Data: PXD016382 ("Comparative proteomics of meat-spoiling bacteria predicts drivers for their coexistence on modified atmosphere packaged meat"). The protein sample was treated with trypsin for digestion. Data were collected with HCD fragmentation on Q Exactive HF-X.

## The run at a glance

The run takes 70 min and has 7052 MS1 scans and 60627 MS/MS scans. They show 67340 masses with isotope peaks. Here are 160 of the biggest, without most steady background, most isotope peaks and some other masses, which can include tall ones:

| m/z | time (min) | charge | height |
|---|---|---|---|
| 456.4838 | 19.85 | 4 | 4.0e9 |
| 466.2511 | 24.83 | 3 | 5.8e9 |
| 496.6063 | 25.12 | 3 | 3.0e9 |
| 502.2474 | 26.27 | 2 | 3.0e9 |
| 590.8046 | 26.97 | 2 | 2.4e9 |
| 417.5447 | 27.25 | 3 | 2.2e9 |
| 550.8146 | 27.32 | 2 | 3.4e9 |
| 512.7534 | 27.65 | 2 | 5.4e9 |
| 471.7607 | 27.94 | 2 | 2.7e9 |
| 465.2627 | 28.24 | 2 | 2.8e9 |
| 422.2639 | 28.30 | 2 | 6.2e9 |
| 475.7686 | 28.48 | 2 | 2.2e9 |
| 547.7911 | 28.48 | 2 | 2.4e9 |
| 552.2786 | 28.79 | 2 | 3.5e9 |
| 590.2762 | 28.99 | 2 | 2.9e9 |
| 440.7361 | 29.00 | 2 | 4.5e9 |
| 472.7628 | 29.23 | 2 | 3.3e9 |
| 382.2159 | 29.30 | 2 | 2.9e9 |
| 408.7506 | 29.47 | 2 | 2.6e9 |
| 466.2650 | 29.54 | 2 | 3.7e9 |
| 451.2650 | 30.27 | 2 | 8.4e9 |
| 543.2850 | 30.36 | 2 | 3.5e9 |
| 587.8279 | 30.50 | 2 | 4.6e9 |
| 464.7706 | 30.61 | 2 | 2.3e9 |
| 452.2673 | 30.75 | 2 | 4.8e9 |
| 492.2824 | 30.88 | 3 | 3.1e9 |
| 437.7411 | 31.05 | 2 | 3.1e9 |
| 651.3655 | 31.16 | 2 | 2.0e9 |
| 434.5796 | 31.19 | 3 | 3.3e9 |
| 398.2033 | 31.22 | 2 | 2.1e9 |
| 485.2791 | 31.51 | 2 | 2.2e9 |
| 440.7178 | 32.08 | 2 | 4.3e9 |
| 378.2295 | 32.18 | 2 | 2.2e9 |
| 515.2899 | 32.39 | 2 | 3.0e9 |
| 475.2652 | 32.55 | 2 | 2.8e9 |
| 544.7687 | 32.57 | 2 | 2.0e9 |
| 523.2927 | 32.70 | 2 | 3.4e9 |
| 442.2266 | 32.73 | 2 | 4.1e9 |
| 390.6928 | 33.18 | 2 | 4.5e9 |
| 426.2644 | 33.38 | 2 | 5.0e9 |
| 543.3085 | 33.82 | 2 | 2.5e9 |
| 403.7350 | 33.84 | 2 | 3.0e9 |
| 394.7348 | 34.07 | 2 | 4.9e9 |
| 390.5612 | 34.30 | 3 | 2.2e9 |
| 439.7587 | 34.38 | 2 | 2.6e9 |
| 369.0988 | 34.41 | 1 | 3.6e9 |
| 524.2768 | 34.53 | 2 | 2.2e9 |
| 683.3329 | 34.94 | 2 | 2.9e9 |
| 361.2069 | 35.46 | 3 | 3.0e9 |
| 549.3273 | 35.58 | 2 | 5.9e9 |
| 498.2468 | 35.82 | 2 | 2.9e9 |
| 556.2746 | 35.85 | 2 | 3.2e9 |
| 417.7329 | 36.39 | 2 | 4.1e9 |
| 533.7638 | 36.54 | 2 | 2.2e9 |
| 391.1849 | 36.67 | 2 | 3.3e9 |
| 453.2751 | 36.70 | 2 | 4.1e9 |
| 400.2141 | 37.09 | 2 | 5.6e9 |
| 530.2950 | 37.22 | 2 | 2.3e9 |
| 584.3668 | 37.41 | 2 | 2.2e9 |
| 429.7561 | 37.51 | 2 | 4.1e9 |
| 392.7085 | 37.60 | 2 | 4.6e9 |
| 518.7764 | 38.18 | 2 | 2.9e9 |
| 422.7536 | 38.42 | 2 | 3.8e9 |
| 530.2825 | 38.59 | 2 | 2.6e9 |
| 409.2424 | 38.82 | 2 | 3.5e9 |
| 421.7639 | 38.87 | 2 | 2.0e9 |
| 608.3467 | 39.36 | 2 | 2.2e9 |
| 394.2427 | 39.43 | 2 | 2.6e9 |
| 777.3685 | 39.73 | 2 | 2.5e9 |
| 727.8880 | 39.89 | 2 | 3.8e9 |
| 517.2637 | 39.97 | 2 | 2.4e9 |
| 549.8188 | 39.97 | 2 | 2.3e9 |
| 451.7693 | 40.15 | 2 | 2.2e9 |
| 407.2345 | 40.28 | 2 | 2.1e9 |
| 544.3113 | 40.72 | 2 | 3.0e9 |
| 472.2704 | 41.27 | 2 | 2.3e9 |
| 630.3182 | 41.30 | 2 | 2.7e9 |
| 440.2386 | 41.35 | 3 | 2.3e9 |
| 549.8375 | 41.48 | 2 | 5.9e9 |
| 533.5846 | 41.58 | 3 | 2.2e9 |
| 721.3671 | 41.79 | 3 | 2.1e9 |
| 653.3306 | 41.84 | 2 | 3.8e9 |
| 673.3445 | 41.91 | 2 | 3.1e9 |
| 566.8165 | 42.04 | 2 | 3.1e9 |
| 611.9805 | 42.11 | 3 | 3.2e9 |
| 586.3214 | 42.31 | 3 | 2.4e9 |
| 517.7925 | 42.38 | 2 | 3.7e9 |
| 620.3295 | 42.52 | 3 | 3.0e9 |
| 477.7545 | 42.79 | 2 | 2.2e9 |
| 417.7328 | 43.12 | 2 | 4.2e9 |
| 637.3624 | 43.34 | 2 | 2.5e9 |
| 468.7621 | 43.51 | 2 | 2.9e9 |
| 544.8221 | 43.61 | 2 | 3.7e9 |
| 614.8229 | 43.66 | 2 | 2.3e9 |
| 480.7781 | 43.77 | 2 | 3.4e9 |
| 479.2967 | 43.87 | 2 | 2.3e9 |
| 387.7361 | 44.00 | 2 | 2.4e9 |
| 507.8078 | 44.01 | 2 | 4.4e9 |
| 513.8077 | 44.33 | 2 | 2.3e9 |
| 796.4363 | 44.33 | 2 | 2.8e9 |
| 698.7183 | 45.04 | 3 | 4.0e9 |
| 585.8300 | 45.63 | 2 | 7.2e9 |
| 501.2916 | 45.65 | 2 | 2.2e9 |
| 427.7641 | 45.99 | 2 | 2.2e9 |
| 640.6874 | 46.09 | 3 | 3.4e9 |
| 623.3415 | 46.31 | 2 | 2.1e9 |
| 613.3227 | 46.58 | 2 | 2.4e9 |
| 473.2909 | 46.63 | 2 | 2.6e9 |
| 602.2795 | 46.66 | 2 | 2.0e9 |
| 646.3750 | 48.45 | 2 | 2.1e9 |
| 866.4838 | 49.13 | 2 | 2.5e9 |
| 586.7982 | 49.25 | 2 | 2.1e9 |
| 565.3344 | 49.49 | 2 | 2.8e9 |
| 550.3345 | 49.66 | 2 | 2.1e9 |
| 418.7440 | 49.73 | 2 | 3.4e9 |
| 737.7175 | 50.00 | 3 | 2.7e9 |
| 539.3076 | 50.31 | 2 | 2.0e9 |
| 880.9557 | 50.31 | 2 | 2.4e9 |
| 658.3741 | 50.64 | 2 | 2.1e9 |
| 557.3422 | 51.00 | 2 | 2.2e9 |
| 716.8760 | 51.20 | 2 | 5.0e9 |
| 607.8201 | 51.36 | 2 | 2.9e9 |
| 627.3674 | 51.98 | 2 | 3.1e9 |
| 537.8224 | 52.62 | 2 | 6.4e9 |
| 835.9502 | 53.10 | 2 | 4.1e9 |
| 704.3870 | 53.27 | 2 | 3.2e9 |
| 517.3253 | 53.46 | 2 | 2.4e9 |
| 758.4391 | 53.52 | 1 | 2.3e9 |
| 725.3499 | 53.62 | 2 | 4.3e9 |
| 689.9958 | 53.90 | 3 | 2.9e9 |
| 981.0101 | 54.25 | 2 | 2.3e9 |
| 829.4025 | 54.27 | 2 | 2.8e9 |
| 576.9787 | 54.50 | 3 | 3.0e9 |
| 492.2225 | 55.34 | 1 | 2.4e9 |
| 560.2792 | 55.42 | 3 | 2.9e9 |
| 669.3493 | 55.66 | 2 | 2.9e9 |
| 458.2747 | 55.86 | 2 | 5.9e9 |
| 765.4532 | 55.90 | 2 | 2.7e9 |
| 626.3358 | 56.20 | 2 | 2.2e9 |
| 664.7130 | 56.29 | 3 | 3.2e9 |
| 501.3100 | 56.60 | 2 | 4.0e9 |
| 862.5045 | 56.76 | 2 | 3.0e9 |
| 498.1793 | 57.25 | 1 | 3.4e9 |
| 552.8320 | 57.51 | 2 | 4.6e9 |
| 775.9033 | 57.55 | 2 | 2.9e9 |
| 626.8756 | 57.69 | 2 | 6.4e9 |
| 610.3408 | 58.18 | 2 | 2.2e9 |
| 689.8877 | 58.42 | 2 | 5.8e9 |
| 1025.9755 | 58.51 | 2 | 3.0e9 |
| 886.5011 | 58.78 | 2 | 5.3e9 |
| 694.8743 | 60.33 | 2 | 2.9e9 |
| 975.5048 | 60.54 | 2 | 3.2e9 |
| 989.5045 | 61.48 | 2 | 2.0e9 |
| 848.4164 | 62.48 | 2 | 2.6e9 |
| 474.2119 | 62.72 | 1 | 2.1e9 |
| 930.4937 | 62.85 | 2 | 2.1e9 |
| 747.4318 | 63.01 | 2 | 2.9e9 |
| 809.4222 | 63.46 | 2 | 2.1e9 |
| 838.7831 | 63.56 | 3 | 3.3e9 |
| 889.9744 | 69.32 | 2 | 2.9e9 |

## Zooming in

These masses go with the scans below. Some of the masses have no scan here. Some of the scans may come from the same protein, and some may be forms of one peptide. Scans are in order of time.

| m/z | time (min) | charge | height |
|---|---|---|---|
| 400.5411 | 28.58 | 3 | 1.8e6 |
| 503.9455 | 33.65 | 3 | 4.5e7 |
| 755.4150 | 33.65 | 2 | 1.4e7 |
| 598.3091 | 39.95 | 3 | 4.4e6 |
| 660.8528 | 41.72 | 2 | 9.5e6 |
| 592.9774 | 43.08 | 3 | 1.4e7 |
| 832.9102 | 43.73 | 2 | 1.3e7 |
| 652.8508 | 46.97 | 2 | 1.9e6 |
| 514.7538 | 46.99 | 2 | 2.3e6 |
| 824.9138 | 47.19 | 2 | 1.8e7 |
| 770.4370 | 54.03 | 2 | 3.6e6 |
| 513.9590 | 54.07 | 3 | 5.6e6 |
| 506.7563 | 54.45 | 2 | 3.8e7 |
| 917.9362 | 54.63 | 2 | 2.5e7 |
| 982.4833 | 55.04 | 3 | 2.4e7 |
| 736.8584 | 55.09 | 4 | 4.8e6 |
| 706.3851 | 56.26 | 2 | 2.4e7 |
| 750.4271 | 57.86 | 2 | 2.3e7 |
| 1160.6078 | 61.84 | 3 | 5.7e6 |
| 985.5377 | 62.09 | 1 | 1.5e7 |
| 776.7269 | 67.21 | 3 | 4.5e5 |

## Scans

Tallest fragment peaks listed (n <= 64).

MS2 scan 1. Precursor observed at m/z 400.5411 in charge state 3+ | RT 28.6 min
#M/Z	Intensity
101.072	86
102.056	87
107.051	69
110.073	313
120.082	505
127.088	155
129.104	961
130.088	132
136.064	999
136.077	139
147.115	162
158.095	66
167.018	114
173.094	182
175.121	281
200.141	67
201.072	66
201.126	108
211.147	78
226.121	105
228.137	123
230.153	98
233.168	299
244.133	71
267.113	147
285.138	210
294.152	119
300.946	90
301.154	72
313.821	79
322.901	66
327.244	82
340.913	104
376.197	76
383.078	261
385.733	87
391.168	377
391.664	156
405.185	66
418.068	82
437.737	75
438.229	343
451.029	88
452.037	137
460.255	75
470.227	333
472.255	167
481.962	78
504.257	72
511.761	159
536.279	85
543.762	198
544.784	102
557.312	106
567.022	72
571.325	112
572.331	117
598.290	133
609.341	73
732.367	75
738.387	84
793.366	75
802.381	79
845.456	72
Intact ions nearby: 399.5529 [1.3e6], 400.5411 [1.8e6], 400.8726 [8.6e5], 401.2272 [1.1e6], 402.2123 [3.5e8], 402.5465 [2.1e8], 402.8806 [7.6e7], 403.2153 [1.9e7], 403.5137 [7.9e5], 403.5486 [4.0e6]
Fragment annotation: 102.056 -> immonium E | 110.073 -> immonium H | 120.082 -> immonium F | 129.104 -> y1-H2O | 130.088 -> y1-NH3 | 147.115 -> y1 | 230.153 -> y2-CH4SO | 233.168 -> a2 | 294.152 -> y2 | 313.821 -> y7^3 | 405.185 -> y3-H2O | 438.229 -> y7-CH4SO^2 | 470.227 -> y7^2 | 511.761 -> y8-CH4SO^2 | 536.279 -> y4 | 543.762 -> y8^2 | 609.341 -> y5-CH4SO | 738.387 -> y6-CH4SO | 802.381 -> y6
Ranking:
- LFHEHLEM(+15.99)K	0.99
Protein: 3-deoxy-8-phosphooctulonate synthase (kdsA, A0AB35FZK8)

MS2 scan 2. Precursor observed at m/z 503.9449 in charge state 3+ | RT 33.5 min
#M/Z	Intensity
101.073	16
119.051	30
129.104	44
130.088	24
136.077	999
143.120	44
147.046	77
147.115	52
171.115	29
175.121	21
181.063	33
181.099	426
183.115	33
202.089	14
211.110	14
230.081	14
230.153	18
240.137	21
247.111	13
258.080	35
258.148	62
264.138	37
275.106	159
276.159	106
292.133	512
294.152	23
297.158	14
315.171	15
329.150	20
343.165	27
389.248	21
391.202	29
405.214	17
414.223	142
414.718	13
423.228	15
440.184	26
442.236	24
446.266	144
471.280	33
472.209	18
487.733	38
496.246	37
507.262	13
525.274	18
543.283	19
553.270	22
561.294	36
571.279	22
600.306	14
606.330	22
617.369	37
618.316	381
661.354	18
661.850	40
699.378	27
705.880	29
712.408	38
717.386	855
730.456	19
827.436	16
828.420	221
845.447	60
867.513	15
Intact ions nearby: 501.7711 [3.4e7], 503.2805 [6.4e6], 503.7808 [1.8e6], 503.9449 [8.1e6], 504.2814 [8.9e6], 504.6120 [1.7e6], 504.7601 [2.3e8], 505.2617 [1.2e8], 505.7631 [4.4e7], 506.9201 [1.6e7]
Fragment annotation: 101.073 -> immonium Q | 143.120 -> a2 | 171.115 -> b2 | 175.121 -> y1 | 405.214 -> y3 | 606.330 -> y10^2 | 617.369 -> y5 | 661.354 -> y11-H2O^2 | 661.850 -> y11-NH3^2 | 705.880 -> y12^2 | 730.456 -> y6 | 867.513 -> y7
Ranking:
- VAQTNEHILVTER	0.90
Protein: 3-deoxy-8-phosphooctulonate synthase (kdsA, A0AB35FZK8)
Probably mixed in: YQVGDGIEK (2+), giving 147.115 -> y1 | 276.159 -> y2 | 292.133 -> b2 | 389.248 -> y3 | 391.202 -> b3 | 446.266 -> y4 | 561.294 -> y5 | 618.316 -> y6 | 717.386 -> y7 | 845.447 -> y8

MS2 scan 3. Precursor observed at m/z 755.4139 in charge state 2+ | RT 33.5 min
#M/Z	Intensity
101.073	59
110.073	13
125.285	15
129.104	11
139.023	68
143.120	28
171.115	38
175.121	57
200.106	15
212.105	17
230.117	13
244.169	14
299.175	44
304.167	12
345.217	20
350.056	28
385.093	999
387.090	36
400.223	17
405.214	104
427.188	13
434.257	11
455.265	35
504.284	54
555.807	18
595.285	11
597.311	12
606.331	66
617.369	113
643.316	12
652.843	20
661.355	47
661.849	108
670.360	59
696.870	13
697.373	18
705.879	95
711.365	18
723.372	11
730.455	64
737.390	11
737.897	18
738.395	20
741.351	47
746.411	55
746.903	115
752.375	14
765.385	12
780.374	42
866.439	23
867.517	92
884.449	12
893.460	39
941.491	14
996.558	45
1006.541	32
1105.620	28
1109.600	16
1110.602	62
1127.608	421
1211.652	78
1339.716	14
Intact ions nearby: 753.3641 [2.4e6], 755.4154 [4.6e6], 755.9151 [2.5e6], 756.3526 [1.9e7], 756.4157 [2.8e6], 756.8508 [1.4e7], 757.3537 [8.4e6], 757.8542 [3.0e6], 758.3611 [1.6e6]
The same neutral mass as scan 2, in a different charge state and at about the same time. The peaks in common include that scan's b2, y1, y3, y5, y6, y7, y10^2 and y12^2.
Fragment annotation: 101.073 -> immonium Q | 110.073 -> immonium H | 143.120 -> a2 | 171.115 -> b2 | 175.121 -> y1 | 200.106 -> int. AQ | 212.105 -> int. QT-H2O | 230.117 -> int. QT | 299.175 -> b3 | 304.167 -> y2 | 400.223 -> b4 | 405.214 -> y3 | 434.257 -> y7^2 | 504.284 -> y4 | 555.807 -> y9^2 | 606.331 -> y10^2 | 617.369 -> y5 | 643.316 -> b6 | 661.355 -> y11-H2O^2 | 661.849 -> y11-NH3^2 | 670.360 -> y11^2 | 696.870 -> y12-H2O^2 | 697.373 -> y12-NH3^2 | 705.879 -> y12^2 | 730.455 -> y6 | 746.411 -> p-H2O^2 | 746.903 -> p-NH3^2 | 752.375 -> a7 | 780.374 -> b7 | 867.517 -> y7 | 893.460 -> b8 | 996.558 -> y8 | 1006.541 -> b9 | 1105.620 -> b10 | 1110.602 -> y9 | 1211.652 -> y10 | 1339.716 -> y11
Ranking:
- VAQTNEHILVTER	0.99
Protein: 3-deoxy-8-phosphooctulonate synthase (kdsA, A0AB35FZK8)

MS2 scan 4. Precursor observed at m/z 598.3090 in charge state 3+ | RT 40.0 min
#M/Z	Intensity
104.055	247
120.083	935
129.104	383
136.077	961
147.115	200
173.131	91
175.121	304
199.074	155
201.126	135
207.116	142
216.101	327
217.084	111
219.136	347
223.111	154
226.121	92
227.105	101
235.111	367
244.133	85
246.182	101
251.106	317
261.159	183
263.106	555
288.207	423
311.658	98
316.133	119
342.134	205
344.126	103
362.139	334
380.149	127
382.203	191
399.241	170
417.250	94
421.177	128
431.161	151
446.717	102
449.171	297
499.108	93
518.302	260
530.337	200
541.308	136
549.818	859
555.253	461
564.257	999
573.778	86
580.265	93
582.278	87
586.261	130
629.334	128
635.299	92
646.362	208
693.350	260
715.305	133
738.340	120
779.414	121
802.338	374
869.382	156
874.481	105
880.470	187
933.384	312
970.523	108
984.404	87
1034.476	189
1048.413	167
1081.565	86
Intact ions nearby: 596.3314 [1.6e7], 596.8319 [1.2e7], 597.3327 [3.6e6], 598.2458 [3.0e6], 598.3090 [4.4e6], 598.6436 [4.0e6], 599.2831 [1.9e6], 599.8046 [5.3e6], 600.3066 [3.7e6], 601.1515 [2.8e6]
Fragment annotation: 104.055 -> immonium M | 120.083 -> immonium F | 129.104 -> y1-H2O | 147.115 -> y1 | 244.133 -> y2-NH3 | 261.159 -> y2 | 311.658 -> b5^2 | 518.302 -> y5 | 629.334 -> y6-NH3 | 646.362 -> y6 | 693.350 -> b6 | 874.481 -> y8 | 1034.476 -> b9
Ranking:
- KAQFM(+15.99)APEDIQSAVNK	0.90
Protein: 3-deoxy-8-phosphooctulonate synthase (kdsA, A0AB35FZK8)
Probably mixed in: FDMSEYM(+15.99)EK (2+), giving 263.106 -> b2 | 586.261 -> y4 | 715.305 -> y5 | 802.338 -> y6 | 933.384 -> y7 | 1048.413 -> y8

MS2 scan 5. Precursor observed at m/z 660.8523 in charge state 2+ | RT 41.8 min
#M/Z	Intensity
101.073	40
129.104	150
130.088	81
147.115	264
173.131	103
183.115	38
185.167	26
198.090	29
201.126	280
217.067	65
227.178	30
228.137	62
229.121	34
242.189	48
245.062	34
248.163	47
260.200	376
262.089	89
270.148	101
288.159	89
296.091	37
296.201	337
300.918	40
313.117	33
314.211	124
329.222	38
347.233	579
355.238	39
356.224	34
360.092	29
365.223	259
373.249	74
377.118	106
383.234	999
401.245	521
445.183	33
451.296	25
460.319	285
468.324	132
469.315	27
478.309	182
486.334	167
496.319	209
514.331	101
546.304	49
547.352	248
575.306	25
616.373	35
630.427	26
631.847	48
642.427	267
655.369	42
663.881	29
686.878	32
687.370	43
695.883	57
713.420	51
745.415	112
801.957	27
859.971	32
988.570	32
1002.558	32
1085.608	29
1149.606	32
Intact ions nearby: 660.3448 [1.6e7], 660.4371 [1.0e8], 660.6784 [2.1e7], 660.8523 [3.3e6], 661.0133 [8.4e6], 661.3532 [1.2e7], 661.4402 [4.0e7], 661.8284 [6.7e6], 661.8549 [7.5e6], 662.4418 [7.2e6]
Fragment annotation: 101.073 -> a2 | 129.104 -> y1-H2O | 130.088 -> y1-NH3 | 147.115 -> y1 | 356.224 -> y6-H2O^2 | 365.223 -> y6^2 | 469.315 -> y4-H2O | 616.373 -> y5 | 988.570 -> y9
Ranking:
- GAGM(+15.99)TTGLEVLQK	0.90
Protein: 3-deoxy-8-phosphooctulonate synthase (kdsA, A0AB35FZK8)

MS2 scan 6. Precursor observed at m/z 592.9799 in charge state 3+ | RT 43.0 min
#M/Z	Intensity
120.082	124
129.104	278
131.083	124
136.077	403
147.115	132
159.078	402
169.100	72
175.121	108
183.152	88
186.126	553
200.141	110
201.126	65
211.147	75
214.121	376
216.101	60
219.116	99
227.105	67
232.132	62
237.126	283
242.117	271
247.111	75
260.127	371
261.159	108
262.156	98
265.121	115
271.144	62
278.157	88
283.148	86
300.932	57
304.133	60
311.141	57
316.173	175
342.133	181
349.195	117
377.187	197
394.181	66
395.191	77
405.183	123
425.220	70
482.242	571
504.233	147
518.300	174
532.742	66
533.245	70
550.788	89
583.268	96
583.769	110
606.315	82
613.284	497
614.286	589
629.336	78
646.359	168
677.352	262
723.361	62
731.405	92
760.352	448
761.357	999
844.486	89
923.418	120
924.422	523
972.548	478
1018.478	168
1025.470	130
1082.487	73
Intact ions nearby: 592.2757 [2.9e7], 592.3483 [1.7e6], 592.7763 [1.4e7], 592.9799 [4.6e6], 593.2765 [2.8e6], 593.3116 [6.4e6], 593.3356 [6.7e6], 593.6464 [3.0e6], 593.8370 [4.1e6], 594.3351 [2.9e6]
Relative to scan 4, the neutral mass is about 15.99 Da lighter. Recurring here: scan 4's y1, y2, y5 and y6. Shifted by that mass: that scan's b6 to 677.352, b9 to 1018.478.
Fragment annotation: 120.082 -> immonium F | 129.104 -> y1-H2O | 131.083 -> y2^2 | 147.115 -> y1 | 200.141 -> b2 | 261.159 -> y2 | 518.300 -> y5 | 550.788 -> y10^2 | 606.315 -> b5 | 629.336 -> y6-NH3 | 646.359 -> y6 | 677.352 -> b6 | 1018.478 -> b9
Ranking:
- KAQFMAPEDIQSAVNK	0.90
Protein: 3-deoxy-8-phosphooctulonate synthase (kdsA, A0AB35FZK8)
Probably mixed in: TGTYFMGYSR (2+), giving 159.078 -> b2 | 175.121 -> y1 | 260.127 -> b3 | 262.156 -> y2 | 425.220 -> y3 | 482.242 -> y4 | 613.284 -> y5 | 760.352 -> y6 | 923.418 -> y7

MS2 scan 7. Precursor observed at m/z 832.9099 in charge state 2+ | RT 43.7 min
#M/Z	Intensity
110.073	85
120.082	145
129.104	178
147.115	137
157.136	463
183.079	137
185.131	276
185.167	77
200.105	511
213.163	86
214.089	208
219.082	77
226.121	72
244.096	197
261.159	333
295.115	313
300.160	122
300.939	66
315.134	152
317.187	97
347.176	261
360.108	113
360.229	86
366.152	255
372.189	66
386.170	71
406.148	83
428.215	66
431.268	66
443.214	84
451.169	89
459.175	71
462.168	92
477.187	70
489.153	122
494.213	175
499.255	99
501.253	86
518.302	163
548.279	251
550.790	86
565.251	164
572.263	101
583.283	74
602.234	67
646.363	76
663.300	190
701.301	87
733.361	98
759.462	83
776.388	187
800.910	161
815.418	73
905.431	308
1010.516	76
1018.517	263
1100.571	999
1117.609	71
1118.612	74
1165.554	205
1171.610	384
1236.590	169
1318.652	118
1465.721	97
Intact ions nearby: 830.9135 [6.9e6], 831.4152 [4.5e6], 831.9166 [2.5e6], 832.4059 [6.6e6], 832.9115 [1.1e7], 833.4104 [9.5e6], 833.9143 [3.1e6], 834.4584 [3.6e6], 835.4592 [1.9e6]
Compared with scan 4, this peptide measures about 128.10 Da lighter. Shared peaks include scan 4's y1, y2, y5 and y6. Moved by the same mass: scan 4's b6 to 565.251 (b5 here).
Fragment annotation: 120.082 -> immonium F | 129.104 -> y1-H2O | 147.115 -> y1 | 183.079 -> b2-NH3 | 200.105 -> b2 | 261.159 -> y2 | 347.176 -> b3 | 360.229 -> y3 | 366.152 -> int. FM(+15.99)A | 431.268 -> y4 | 477.187 -> b4-NH3 | 494.213 -> b4 | 501.253 -> b5-CH4SO | 518.302 -> y5 | 550.790 -> y10^2 | 565.251 -> b5 | 583.283 -> int. PEDIQ | 646.363 -> y6 | 733.361 -> y13^2 | 800.910 -> p-CH4SO^2 | 1100.571 -> y10 | 1171.610 -> y11 | 1318.652 -> y12 | 1465.721 -> y13
Ranking:
- AQFM(+15.99)APEDIQSAVNK	0.99
Protein: 3-deoxy-8-phosphooctulonate synthase (kdsA, A0AB35FZK8)

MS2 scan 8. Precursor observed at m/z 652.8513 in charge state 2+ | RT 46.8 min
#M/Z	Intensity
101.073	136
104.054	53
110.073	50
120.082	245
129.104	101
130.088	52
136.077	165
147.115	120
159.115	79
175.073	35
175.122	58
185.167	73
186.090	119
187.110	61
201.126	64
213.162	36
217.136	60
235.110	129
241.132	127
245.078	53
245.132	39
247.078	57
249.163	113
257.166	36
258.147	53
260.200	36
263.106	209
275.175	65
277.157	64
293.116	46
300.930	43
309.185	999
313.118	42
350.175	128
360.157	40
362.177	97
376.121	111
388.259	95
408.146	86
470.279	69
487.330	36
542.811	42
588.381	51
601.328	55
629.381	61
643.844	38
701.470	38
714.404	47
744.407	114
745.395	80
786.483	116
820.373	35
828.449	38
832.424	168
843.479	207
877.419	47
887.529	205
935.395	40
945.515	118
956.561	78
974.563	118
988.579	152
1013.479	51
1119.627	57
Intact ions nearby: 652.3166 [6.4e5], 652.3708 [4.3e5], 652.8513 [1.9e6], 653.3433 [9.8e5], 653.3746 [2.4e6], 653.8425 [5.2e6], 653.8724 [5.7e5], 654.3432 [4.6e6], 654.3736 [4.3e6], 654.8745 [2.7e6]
Fragment annotation: 101.073 -> a2 | 104.054 -> immonium M | 129.104 -> y1-H2O | 130.088 -> y1-NH3 | 147.115 -> y1 | 186.090 -> b3 | 257.166 -> y2-H2O | 258.147 -> y2-NH3 | 275.175 -> y2 | 388.259 -> y3 | 487.330 -> y4 | 643.844 -> p-H2O^2 | 786.483 -> y7 | 887.529 -> y8 | 988.579 -> y9 | 1119.627 -> y10
Ranking:
- GAGMTTGLEVLQK	0.90
Protein: 3-deoxy-8-phosphooctulonate synthase (kdsA, A0AB35FZK8)
Probably mixed in: SVYIVDAQGVVR (2+), giving 175.122 -> y1 | 187.110 -> b2 | 350.175 -> b3 | 629.381 -> y6 | 744.407 -> y7 | 843.479 -> y8 | 956.561 -> y9

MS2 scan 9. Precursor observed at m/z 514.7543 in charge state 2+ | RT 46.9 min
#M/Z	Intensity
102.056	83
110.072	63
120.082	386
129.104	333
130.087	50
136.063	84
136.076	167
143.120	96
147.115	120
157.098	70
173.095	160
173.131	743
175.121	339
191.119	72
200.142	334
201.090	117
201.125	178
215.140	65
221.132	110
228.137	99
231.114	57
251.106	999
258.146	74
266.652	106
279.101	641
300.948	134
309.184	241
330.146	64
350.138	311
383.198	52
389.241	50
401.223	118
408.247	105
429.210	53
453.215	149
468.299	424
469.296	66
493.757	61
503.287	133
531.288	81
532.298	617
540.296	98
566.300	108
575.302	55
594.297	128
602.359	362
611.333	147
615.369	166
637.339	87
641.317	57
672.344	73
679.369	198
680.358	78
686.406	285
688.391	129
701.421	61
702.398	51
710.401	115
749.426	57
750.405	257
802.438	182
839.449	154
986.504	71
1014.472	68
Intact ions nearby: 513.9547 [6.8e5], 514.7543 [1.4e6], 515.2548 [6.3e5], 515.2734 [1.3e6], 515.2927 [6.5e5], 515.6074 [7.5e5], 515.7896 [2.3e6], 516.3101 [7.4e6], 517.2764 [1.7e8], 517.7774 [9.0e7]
Fragment annotation: 120.082 -> immonium F | 136.076 -> immonium Y | 175.121 -> y1 | 251.106 -> a2 | 266.652 -> y4^2 | 279.101 -> b2 | 350.138 -> b3 | 468.299 -> y4-CH4SO | 532.298 -> y4 | 615.369 -> y5-CH4SO | 679.369 -> y5 | 686.406 -> y6-CH4SO | 750.405 -> y6
Ranking:
- DYAFPLM(+15.99)R	0.95
Protein: 3-deoxy-8-phosphooctulonate synthase (kdsA, A0AB35FZK8)
Probably mixed in: SIGVSNFEVAHLDR (3+), giving 201.125 -> b2 | 258.146 -> b3 | 540.296 -> y4 | 611.333 -> y5 | 710.401 -> y6 | 839.449 -> y7

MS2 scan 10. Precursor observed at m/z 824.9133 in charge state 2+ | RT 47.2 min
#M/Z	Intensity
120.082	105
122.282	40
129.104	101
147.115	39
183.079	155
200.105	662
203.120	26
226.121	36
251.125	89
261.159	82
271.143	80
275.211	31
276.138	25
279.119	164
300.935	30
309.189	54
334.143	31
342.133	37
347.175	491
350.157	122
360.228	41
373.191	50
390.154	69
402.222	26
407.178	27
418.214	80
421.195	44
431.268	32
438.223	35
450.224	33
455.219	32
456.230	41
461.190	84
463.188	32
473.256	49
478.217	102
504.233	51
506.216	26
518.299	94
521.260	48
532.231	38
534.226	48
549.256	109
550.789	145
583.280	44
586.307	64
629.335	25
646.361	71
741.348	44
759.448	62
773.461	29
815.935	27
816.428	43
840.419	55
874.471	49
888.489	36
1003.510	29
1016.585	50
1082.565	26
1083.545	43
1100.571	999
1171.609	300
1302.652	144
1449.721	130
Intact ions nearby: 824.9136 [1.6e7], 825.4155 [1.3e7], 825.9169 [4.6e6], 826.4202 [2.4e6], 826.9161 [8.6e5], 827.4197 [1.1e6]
Against scan 7, this peptide measures about 15.99 Da lighter. The peaks in common include scan 7's y2, y3, y4, y5, y6, y10, y10^2 and y11. Shifted by that mass: scan 7's b4 to 478.217, b5 to 549.256, y12 to 1302.652, y13 to 1449.721.
Fragment annotation: 120.082 -> immonium F | 129.104 -> y1-H2O | 147.115 -> y1 | 183.079 -> b2-NH3 | 200.105 -> b2 | 251.125 -> int. FM-CO | 261.159 -> y2 | 276.138 -> int. QF | 279.119 -> int. FM | 342.133 -> int. PED | 347.175 -> b3 | 350.157 -> int. FMA | 360.228 -> y3 | 407.178 -> int. QFM | 431.268 -> y4 | 450.224 -> a4 | 455.219 -> int. PEDI | 461.190 -> b4-NH3 | 478.217 -> b4 | 518.299 -> y5 | 521.260 -> a5 | 532.231 -> b5-NH3 | 549.256 -> b5 | 550.789 -> y10^2 | 583.280 -> int. PEDIQ | 586.307 -> y11^2 | 629.335 -> y6-NH3 | 646.361 -> y6 | 759.448 -> y7 | 874.471 -> y8 | 1003.510 -> y9 | 1082.565 -> y10-H2O | 1083.545 -> y10-NH3 | 1100.571 -> y10 | 1171.609 -> y11 | 1302.652 -> y12 | 1449.721 -> y13
Ranking:
- AQFMAPEDIQSAVNK	0.99
Protein: 3-deoxy-8-phosphooctulonate synthase (kdsA, A0AB35FZK8)

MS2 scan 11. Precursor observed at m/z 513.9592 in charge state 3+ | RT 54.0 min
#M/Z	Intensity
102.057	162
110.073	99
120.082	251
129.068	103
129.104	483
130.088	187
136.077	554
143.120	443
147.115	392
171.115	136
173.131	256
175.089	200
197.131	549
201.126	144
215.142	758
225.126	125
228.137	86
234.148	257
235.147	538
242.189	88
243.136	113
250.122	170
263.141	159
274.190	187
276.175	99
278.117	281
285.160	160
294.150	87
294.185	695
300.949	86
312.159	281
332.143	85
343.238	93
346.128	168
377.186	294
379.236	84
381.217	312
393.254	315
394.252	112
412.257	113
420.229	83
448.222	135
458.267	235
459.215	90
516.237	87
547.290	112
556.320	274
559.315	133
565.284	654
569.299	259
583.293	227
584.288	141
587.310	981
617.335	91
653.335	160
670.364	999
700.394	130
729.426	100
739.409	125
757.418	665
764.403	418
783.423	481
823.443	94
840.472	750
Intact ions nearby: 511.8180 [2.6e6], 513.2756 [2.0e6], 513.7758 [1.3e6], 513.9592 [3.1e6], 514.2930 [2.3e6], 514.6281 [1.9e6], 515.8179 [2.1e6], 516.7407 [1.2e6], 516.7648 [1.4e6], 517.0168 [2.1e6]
Fragment annotation: 102.057 -> immonium E | 120.082 -> immonium F | 129.104 -> y1-H2O | 130.088 -> y1-NH3 | 136.077 -> immonium Y | 143.120 -> int. LG-CO | 147.115 -> y1 | 171.115 -> int. LG | 197.131 -> y3^2 | 215.142 -> int. LT | 225.126 -> int. EL-H2O | 228.137 -> int. IN | 235.147 -> int. YV-CO | 242.189 -> b2 | 243.136 -> int. EL | 250.122 -> int. NY-CO | 263.141 -> int. YV | 276.175 -> y2-H2O | 278.117 -> int. NY | 285.160 -> int. GIN | 294.185 -> y2 | 343.238 -> b3 | 346.128 -> int. TDE | 377.186 -> int. NYV | 393.254 -> y3 | 448.222 -> int. GINY | 458.267 -> b4 | 459.215 -> int. LTDE | 556.320 -> y4 | 559.315 -> a5 | 569.299 -> b5-H2O | 587.310 -> b5 | 653.335 -> y5-NH3 | 670.364 -> y5 | 700.394 -> b6 | 729.426 -> a7 | 739.409 -> b7-H2O | 757.418 -> b7 | 823.443 -> y7-NH3 | 840.472 -> y7
Ranking:
- KLTDELGINYVFK	0.99
Protein: 3-deoxy-8-phosphooctulonate synthase (kdsA, A0AB35FZK8)

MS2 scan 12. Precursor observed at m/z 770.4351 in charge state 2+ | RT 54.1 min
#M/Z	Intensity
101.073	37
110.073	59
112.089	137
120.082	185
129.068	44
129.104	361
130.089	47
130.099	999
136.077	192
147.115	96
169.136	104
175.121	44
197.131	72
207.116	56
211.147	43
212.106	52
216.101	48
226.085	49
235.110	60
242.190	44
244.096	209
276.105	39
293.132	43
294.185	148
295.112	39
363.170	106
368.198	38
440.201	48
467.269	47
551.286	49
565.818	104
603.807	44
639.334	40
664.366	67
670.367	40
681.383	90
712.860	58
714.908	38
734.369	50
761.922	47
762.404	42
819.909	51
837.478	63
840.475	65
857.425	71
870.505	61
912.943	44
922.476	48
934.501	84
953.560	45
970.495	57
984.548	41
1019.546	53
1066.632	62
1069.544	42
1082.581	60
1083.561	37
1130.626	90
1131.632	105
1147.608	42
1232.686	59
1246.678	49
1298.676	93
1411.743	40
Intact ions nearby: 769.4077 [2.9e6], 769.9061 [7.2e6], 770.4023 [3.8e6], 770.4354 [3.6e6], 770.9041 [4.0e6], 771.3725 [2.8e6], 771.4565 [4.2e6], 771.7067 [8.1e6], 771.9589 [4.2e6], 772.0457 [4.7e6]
The same neutral mass as scan 11, at another charge and at about the same time. The peaks in common include scan 11's b2, y1, y2, y5 and y7.
Fragment annotation: 120.082 -> immonium F | 129.104 -> y1-H2O | 130.089 -> y1-NH3 | 136.077 -> immonium Y | 147.115 -> y1 | 242.190 -> b2 | 294.185 -> y2 | 670.367 -> y5 | 761.922 -> p-NH3^2 | 840.475 -> y7 | 870.505 -> b8 | 953.560 -> y8 | 984.548 -> b9 | 1147.608 -> b10 | 1246.678 -> b11 | 1298.676 -> y11 | 1411.743 -> y12
Ranking:
- KLTDELGINYVFK	0.99
Protein: 3-deoxy-8-phosphooctulonate synthase (kdsA, A0AB35FZK8)

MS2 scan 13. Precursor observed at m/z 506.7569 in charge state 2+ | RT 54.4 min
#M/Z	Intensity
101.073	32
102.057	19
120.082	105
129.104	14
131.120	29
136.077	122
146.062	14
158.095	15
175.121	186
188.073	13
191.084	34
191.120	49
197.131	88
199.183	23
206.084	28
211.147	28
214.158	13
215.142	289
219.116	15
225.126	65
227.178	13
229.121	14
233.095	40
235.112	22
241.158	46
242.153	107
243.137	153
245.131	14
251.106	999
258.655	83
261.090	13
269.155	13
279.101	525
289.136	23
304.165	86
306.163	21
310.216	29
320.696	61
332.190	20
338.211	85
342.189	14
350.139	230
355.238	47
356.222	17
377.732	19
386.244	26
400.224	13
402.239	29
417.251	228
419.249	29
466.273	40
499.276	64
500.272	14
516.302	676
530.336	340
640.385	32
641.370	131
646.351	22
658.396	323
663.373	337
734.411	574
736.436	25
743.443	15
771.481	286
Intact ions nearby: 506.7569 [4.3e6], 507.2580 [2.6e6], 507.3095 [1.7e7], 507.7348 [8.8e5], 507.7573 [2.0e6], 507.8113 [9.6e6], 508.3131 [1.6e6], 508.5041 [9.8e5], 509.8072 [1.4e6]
Against scan 9, the neutral mass is about 15.99 Da lighter. Shared peaks include scan 9's b2, b3 and y1. Shifted by that mass, divided by the ion's charge: scan 9's y4 to 516.302, y4^2 to 258.655, y5 to 663.373, y6 to 734.411.
Fragment annotation: 120.082 -> immonium F | 136.077 -> immonium Y | 158.095 -> y1-NH3 | 175.121 -> y1 | 191.120 -> int. AF-CO | 211.147 -> int. PL | 219.116 -> int. AF | 235.112 -> int. YA | 245.131 -> int. FP | 251.106 -> a2 | 258.655 -> y4^2 | 261.090 -> b2-H2O | 279.101 -> b2 | 289.136 -> y2-NH3 | 306.163 -> y2 | 332.190 -> y5^2 | 342.189 -> int. PLM | 350.139 -> b3 | 419.249 -> y3 | 499.276 -> y4-NH3 | 516.302 -> y4 | 646.351 -> y5-NH3 | 663.373 -> y5 | 734.411 -> y6
Ranking:
- DYAFPLMR	0.99
Protein: 3-deoxy-8-phosphooctulonate synthase (kdsA, A0AB35FZK8)
Probably mixed in: ELLQILER (2+), giving 243.137 -> b2 | 304.165 -> y2 | 356.222 -> b3 | 417.251 -> y3 | 530.336 -> y4 | 658.396 -> y5 | 771.481 -> y6

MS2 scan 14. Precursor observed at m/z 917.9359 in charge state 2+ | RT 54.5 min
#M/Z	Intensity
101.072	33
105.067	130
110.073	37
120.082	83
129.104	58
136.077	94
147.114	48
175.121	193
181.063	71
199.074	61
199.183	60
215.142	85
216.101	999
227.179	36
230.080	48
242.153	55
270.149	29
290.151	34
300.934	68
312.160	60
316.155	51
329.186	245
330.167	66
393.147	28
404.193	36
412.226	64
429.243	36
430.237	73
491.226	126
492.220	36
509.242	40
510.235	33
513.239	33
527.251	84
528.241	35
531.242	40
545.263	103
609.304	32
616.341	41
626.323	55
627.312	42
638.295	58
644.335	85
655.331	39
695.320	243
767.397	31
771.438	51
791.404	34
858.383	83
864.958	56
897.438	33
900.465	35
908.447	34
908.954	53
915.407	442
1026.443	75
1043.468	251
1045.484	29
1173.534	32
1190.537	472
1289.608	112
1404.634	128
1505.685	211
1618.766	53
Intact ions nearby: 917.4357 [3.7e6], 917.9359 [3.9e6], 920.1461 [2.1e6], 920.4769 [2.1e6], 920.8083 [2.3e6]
Fragment annotation: 101.072 -> immonium Q | 120.082 -> immonium F | 136.077 -> immonium Y | 175.121 -> y1 | 199.074 -> b2-NH3 | 215.142 -> int. IT | 216.101 -> b2 | 230.080 -> int. ND | 242.153 -> int. QI | 290.151 -> y2 | 312.160 -> b3-NH3 | 316.155 -> int. TDV | 329.186 -> b3 | 404.193 -> y3 | 412.226 -> b4-H2O | 429.243 -> int. ITDV | 430.237 -> b4 | 491.226 -> y4 | 527.251 -> b5-H2O | 528.241 -> b5-NH3 | 545.263 -> b5 | 616.341 -> a6 | 626.323 -> b6-H2O | 627.312 -> b6-NH3 | 638.295 -> y5 | 644.335 -> b6 | 695.320 -> y6 | 791.404 -> b7 | 858.383 -> y7 | 915.407 -> y8 | 1026.443 -> y9-NH3 | 1043.468 -> y9 | 1190.537 -> y10 | 1289.608 -> y11 | 1404.634 -> y12 | 1505.685 -> y13 | 1618.766 -> y14
Ranking:
- SQITDVFQGYGFSNDR with an M+1 precursor	0.99
Protein: 3-deoxy-8-phosphooctulonate synthase (kdsA, A0AB35FZK8)

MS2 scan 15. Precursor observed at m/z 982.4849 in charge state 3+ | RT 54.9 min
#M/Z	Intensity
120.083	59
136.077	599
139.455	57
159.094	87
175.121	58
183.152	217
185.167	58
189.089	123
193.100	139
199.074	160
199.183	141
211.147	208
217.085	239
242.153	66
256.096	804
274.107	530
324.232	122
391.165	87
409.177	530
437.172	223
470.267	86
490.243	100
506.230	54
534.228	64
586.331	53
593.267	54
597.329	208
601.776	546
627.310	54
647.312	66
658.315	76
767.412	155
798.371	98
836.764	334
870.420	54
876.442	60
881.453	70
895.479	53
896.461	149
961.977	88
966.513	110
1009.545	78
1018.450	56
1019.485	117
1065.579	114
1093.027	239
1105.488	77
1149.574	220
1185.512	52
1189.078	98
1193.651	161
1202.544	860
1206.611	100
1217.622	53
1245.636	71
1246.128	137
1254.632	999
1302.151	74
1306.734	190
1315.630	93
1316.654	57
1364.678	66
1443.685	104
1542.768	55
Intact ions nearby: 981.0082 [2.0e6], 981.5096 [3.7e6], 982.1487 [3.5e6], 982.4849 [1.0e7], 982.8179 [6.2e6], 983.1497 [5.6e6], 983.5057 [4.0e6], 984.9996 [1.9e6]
Fragment annotation: 120.083 -> immonium F | 136.077 -> immonium Y | 175.121 -> y1 | 183.152 -> int. PI-CO | 189.089 -> a2 | 199.074 -> b2-H2O | 211.147 -> int. PI | 217.085 -> b2 | 242.153 -> int. QI | 256.096 -> b3-H2O | 274.107 -> b3 | 324.232 -> int. PII | 409.177 -> a4 | 437.172 -> b4 | 490.243 -> y5 | 506.230 -> a5 | 534.228 -> b5 | 586.331 -> int. PIIFD | 593.267 -> y12-NH3^2 | 601.776 -> y12^2 | 627.310 -> y6 | 647.312 -> b6 | 658.315 -> y13^2 | 798.371 -> y8 | 961.977 -> y19^2 | 1018.450 -> y10 | 1019.485 -> y20^2 | 1093.027 -> y21^2 | 1105.488 -> y11 | 1149.574 -> y22^2 | 1185.512 -> y12-NH3 | 1202.544 -> y12 | 1245.636 -> y24-H2O^2 | 1246.128 -> y24-NH3^2 | 1254.632 -> y24^2 | 1315.630 -> y13 | 1364.678 -> y26^2 | 1443.685 -> y14 | 1542.768 -> y15
Ranking:
- DTGYPIIFDATHAVQIPSGYGNHSGGNR with an M+1 precursor	0.99
Protein: 3-deoxy-8-phosphooctulonate synthase (kdsA, A0AB35FZK8)

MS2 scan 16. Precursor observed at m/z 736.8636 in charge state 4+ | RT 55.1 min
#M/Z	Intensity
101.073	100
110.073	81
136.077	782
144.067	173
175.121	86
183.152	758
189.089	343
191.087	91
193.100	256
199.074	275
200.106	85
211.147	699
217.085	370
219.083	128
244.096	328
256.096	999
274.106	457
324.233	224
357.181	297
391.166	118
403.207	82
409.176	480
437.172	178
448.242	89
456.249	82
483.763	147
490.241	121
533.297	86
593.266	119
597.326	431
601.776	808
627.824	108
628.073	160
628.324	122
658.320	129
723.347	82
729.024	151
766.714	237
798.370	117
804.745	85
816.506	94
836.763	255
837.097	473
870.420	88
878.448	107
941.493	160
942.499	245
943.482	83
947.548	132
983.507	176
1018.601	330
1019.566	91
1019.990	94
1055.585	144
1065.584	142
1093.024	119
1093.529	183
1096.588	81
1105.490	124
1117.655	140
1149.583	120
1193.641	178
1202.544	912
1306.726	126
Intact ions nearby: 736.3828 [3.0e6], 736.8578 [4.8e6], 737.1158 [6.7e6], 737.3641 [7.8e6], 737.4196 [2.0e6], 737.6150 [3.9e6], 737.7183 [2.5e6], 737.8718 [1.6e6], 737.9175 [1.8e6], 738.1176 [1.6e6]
Fragment annotation: 101.073 -> immonium Q | 110.073 -> immonium H | 136.077 -> immonium Y | 175.121 -> y1 | 183.152 -> int. PI-CO | 189.089 -> a2 | 199.074 -> b2-H2O | 211.147 -> int. PI | 217.085 -> b2 | 256.096 -> b3-H2O | 274.106 -> b3 | 324.233 -> int. PII | 403.207 -> y4 | 409.176 -> a4 | 437.172 -> b4 | 490.241 -> y5 | 593.266 -> y12-NH3^2 | 601.776 -> y12^2 | 658.320 -> y13^2 | 729.024 -> y21^3 | 766.714 -> y22^3 | 798.370 -> y8 | 836.763 -> y24^3 | 837.097 -> y24^3 isotope | 983.507 -> b19-H2O^2 | 1093.024 -> y21^2 | 1093.529 -> b10 | 1105.490 -> y11 | 1202.544 -> y12
Ranking:
- DTGYPIIFDATHAVQIPSGYGNHSGGNR	0.90
Protein: 3-deoxy-8-phosphooctulonate synthase (kdsA, A0AB35FZK8)

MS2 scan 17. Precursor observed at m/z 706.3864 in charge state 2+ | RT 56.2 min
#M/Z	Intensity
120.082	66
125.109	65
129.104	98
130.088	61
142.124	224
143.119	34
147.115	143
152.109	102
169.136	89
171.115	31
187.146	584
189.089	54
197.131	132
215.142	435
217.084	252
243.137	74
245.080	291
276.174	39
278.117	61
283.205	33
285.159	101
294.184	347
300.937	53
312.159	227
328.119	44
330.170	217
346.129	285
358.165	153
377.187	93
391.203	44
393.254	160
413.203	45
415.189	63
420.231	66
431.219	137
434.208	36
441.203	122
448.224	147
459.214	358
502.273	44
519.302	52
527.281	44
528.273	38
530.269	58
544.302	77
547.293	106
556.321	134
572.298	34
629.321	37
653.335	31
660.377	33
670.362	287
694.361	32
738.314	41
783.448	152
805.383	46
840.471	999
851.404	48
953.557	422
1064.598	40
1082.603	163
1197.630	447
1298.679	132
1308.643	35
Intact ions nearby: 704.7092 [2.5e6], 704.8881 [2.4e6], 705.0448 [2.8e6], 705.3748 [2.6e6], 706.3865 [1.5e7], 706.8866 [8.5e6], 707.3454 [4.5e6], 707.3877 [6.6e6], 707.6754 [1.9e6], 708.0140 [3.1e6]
Against scan 12, this peptide measures about 128.10 Da lighter. The peaks in common include scan 12's y1, y2, y5, y7, y8 and y11.
Fragment annotation: 120.082 -> immonium F | 129.104 -> y1-H2O | 130.088 -> y1-NH3 | 143.119 -> int. LG-CO | 147.115 -> y1 | 171.115 -> int. LG | 187.146 -> a2 | 189.089 -> int. TD-CO | 197.131 -> b2-H2O | 215.142 -> b2 | 217.084 -> int. TD | 243.137 -> int. EL | 245.080 -> int. DE | 276.174 -> y2-H2O | 278.117 -> int. NY | 285.159 -> int. GIN | 294.184 -> y2 | 312.159 -> b3-H2O | 328.119 -> int. TDE-H2O | 330.170 -> b3 | 346.129 -> int. TDE | 358.165 -> int. DEL | 377.187 -> int. NYV | 391.203 -> int. INY | 393.254 -> y3 | 415.189 -> int. DELG | 431.219 -> a4 | 441.203 -> b4-H2O | 448.224 -> int. GINY | 459.214 -> b4 | 544.302 -> a5 | 556.321 -> y4 | 572.298 -> b5 | 629.321 -> b6 | 653.335 -> y5-NH3 | 670.362 -> y5 | 783.448 -> y6 | 840.471 -> y7 | 953.557 -> y8 | 1064.598 -> y9-H2O | 1082.603 -> y9 | 1197.630 -> y10 | 1298.679 -> y11
Ranking:
- LTDELGINYVFK	0.99
Protein: 3-deoxy-8-phosphooctulonate synthase (kdsA, A0AB35FZK8)

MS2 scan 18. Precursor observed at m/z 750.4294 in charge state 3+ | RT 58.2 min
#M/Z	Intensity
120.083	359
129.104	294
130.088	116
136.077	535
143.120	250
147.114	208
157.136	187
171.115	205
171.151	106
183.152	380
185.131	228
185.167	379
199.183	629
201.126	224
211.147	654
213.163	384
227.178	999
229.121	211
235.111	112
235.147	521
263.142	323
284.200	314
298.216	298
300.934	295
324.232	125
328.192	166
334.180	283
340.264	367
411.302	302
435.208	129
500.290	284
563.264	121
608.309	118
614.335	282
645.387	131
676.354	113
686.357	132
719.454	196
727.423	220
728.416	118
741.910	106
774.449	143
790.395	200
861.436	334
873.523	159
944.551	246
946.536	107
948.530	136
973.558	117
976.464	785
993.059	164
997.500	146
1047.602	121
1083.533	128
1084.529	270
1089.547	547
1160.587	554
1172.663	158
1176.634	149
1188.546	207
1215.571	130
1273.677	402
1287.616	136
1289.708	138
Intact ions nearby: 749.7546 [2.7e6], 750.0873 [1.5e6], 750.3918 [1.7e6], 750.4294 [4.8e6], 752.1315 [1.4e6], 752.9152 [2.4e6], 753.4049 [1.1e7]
Fragment annotation: none made
Ranking: no reliable match

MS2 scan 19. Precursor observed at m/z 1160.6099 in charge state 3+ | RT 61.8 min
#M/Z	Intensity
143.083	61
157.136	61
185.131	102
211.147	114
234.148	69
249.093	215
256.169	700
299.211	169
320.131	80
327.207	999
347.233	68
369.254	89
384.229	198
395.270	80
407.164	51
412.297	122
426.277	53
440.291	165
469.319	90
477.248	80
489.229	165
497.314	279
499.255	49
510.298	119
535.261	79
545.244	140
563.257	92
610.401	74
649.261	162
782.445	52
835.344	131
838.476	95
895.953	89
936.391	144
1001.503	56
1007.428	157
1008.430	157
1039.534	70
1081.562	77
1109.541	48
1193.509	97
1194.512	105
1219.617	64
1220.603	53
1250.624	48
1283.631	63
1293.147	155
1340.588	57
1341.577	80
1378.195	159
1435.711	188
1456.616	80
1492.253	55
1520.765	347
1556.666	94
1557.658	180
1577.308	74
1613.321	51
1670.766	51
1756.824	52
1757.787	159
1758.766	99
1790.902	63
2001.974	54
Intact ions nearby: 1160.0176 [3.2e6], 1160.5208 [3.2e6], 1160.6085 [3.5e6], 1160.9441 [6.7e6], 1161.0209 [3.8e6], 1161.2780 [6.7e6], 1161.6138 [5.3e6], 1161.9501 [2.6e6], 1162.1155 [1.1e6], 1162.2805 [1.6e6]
Fragment annotation: 143.083 -> b2 | 157.136 -> int. AL-CO | 185.131 -> int. AL | 234.148 -> y2 | 256.169 -> b3 | 299.211 -> a4 | 327.207 -> b4 | 347.233 -> y3 | 369.254 -> int. ALAI | 412.297 -> a5 | 440.291 -> b5 | 469.319 -> a6 | 497.314 -> b6 | 510.298 -> y4 | 535.261 -> int. PNPPE | 610.401 -> b7 | 782.445 -> b9 | 838.476 -> y7 | 895.953 -> y16^2 | 1001.503 -> y18^2 | 1081.562 -> y9 | 1219.617 -> y22^2 | 1283.631 -> y11 | 1293.147 -> y23^2 | 1378.195 -> y25^2 | 1435.711 -> y26^2 | 1492.253 -> y27^2 | 1520.765 -> y28^2 | 1577.308 -> y29^2 | 1790.902 -> y16
Ranking:
- AALAIGIDGIFAEVHPNPPEAISDQDSQLYLSK	0.99
Protein: 3-deoxy-8-phosphooctulonate synthase (kdsA, A0AB35FZK8)

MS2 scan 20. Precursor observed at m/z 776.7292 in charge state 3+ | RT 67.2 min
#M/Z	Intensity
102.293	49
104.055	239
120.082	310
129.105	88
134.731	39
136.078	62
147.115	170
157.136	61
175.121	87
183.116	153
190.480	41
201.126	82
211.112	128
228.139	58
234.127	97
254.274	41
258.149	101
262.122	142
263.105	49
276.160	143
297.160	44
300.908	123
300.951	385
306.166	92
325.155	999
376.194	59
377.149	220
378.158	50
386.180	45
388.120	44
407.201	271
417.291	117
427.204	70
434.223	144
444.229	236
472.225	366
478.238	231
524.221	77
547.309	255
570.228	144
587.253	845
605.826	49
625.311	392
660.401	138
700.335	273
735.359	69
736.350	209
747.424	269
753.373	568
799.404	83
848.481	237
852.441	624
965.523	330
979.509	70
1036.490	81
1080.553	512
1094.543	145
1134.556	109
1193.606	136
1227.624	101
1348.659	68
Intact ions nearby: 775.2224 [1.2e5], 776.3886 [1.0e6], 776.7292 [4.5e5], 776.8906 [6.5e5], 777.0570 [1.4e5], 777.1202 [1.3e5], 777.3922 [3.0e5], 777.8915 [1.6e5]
Fragment annotation: 104.055 -> immonium M | 120.082 -> immonium F | 136.078 -> immonium Y | 175.121 -> y1 | 262.122 -> a3 | 306.166 -> y2 | 434.223 -> y3 | 547.309 -> y4 | 660.401 -> y5 | 747.424 -> y6 | 848.481 -> y7 | 979.509 -> y8 | 1094.543 -> y9 | 1134.556 -> b10 | 1193.606 -> y10 | 1348.659 -> b12
Ranking:
- GTMFGYHQLVVDMTSLIQMR with an M+1 precursor	0.90
Protein: 3-deoxy-8-phosphooctulonate synthase (kdsA, A0AB35FZK8)

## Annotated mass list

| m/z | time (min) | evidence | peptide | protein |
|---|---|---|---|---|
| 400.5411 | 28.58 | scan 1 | LFHEHLEM(+15.99)K | kdsA |
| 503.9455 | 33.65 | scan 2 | VAQTNEHILVTER | kdsA |
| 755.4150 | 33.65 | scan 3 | VAQTNEHILVTER | kdsA |
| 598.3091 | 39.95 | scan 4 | KAQFM(+15.99)APEDIQSAVNK | kdsA |
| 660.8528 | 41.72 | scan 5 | GAGM(+15.99)TTGLEVLQK | kdsA |
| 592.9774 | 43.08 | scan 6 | KAQFMAPEDIQSAVNK | kdsA |
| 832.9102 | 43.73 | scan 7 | AQFM(+15.99)APEDIQSAVNK | kdsA |
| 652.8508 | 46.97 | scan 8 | GAGMTTGLEVLQK | kdsA |
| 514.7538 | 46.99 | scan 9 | DYAFPLM(+15.99)R | kdsA |
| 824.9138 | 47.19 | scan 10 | AQFMAPEDIQSAVNK | kdsA |
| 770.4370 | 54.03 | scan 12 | KLTDELGINYVFK | kdsA |
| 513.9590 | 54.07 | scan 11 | KLTDELGINYVFK | kdsA |
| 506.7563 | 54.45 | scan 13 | DYAFPLMR | kdsA |
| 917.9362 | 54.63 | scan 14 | SQITDVFQGYGFSNDR with an M+1 precursor | kdsA |
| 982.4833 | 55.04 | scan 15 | DTGYPIIFDATHAVQIPSGYGNHSGGNR with an M+1 precursor | kdsA |
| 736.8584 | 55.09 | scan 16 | DTGYPIIFDATHAVQIPSGYGNHSGGNR | kdsA |
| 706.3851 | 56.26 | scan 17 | LTDELGINYVFK | kdsA |
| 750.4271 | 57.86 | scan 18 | no label | - |
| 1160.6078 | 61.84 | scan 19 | AALAIGIDGIFAEVHPNPPEAISDQDSQLYLSK | kdsA |
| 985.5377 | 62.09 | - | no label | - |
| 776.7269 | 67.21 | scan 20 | GTMFGYHQLVVDMTSLIQMR with an M+1 precursor | kdsA |

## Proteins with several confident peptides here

- Scans 1, 2, 3, 4, 5, 6, 7, 8, 9, 10, 11, 12, 13, 14, 15, 16, 17, 19 and 20: 12 peptides of 3-deoxy-8-phosphooctulonate synthase (kdsA, A0AB35FZK8). These scans cover residues 2-17, 42-54, 70-82, 138-255 and 266-274 of its 283 residues.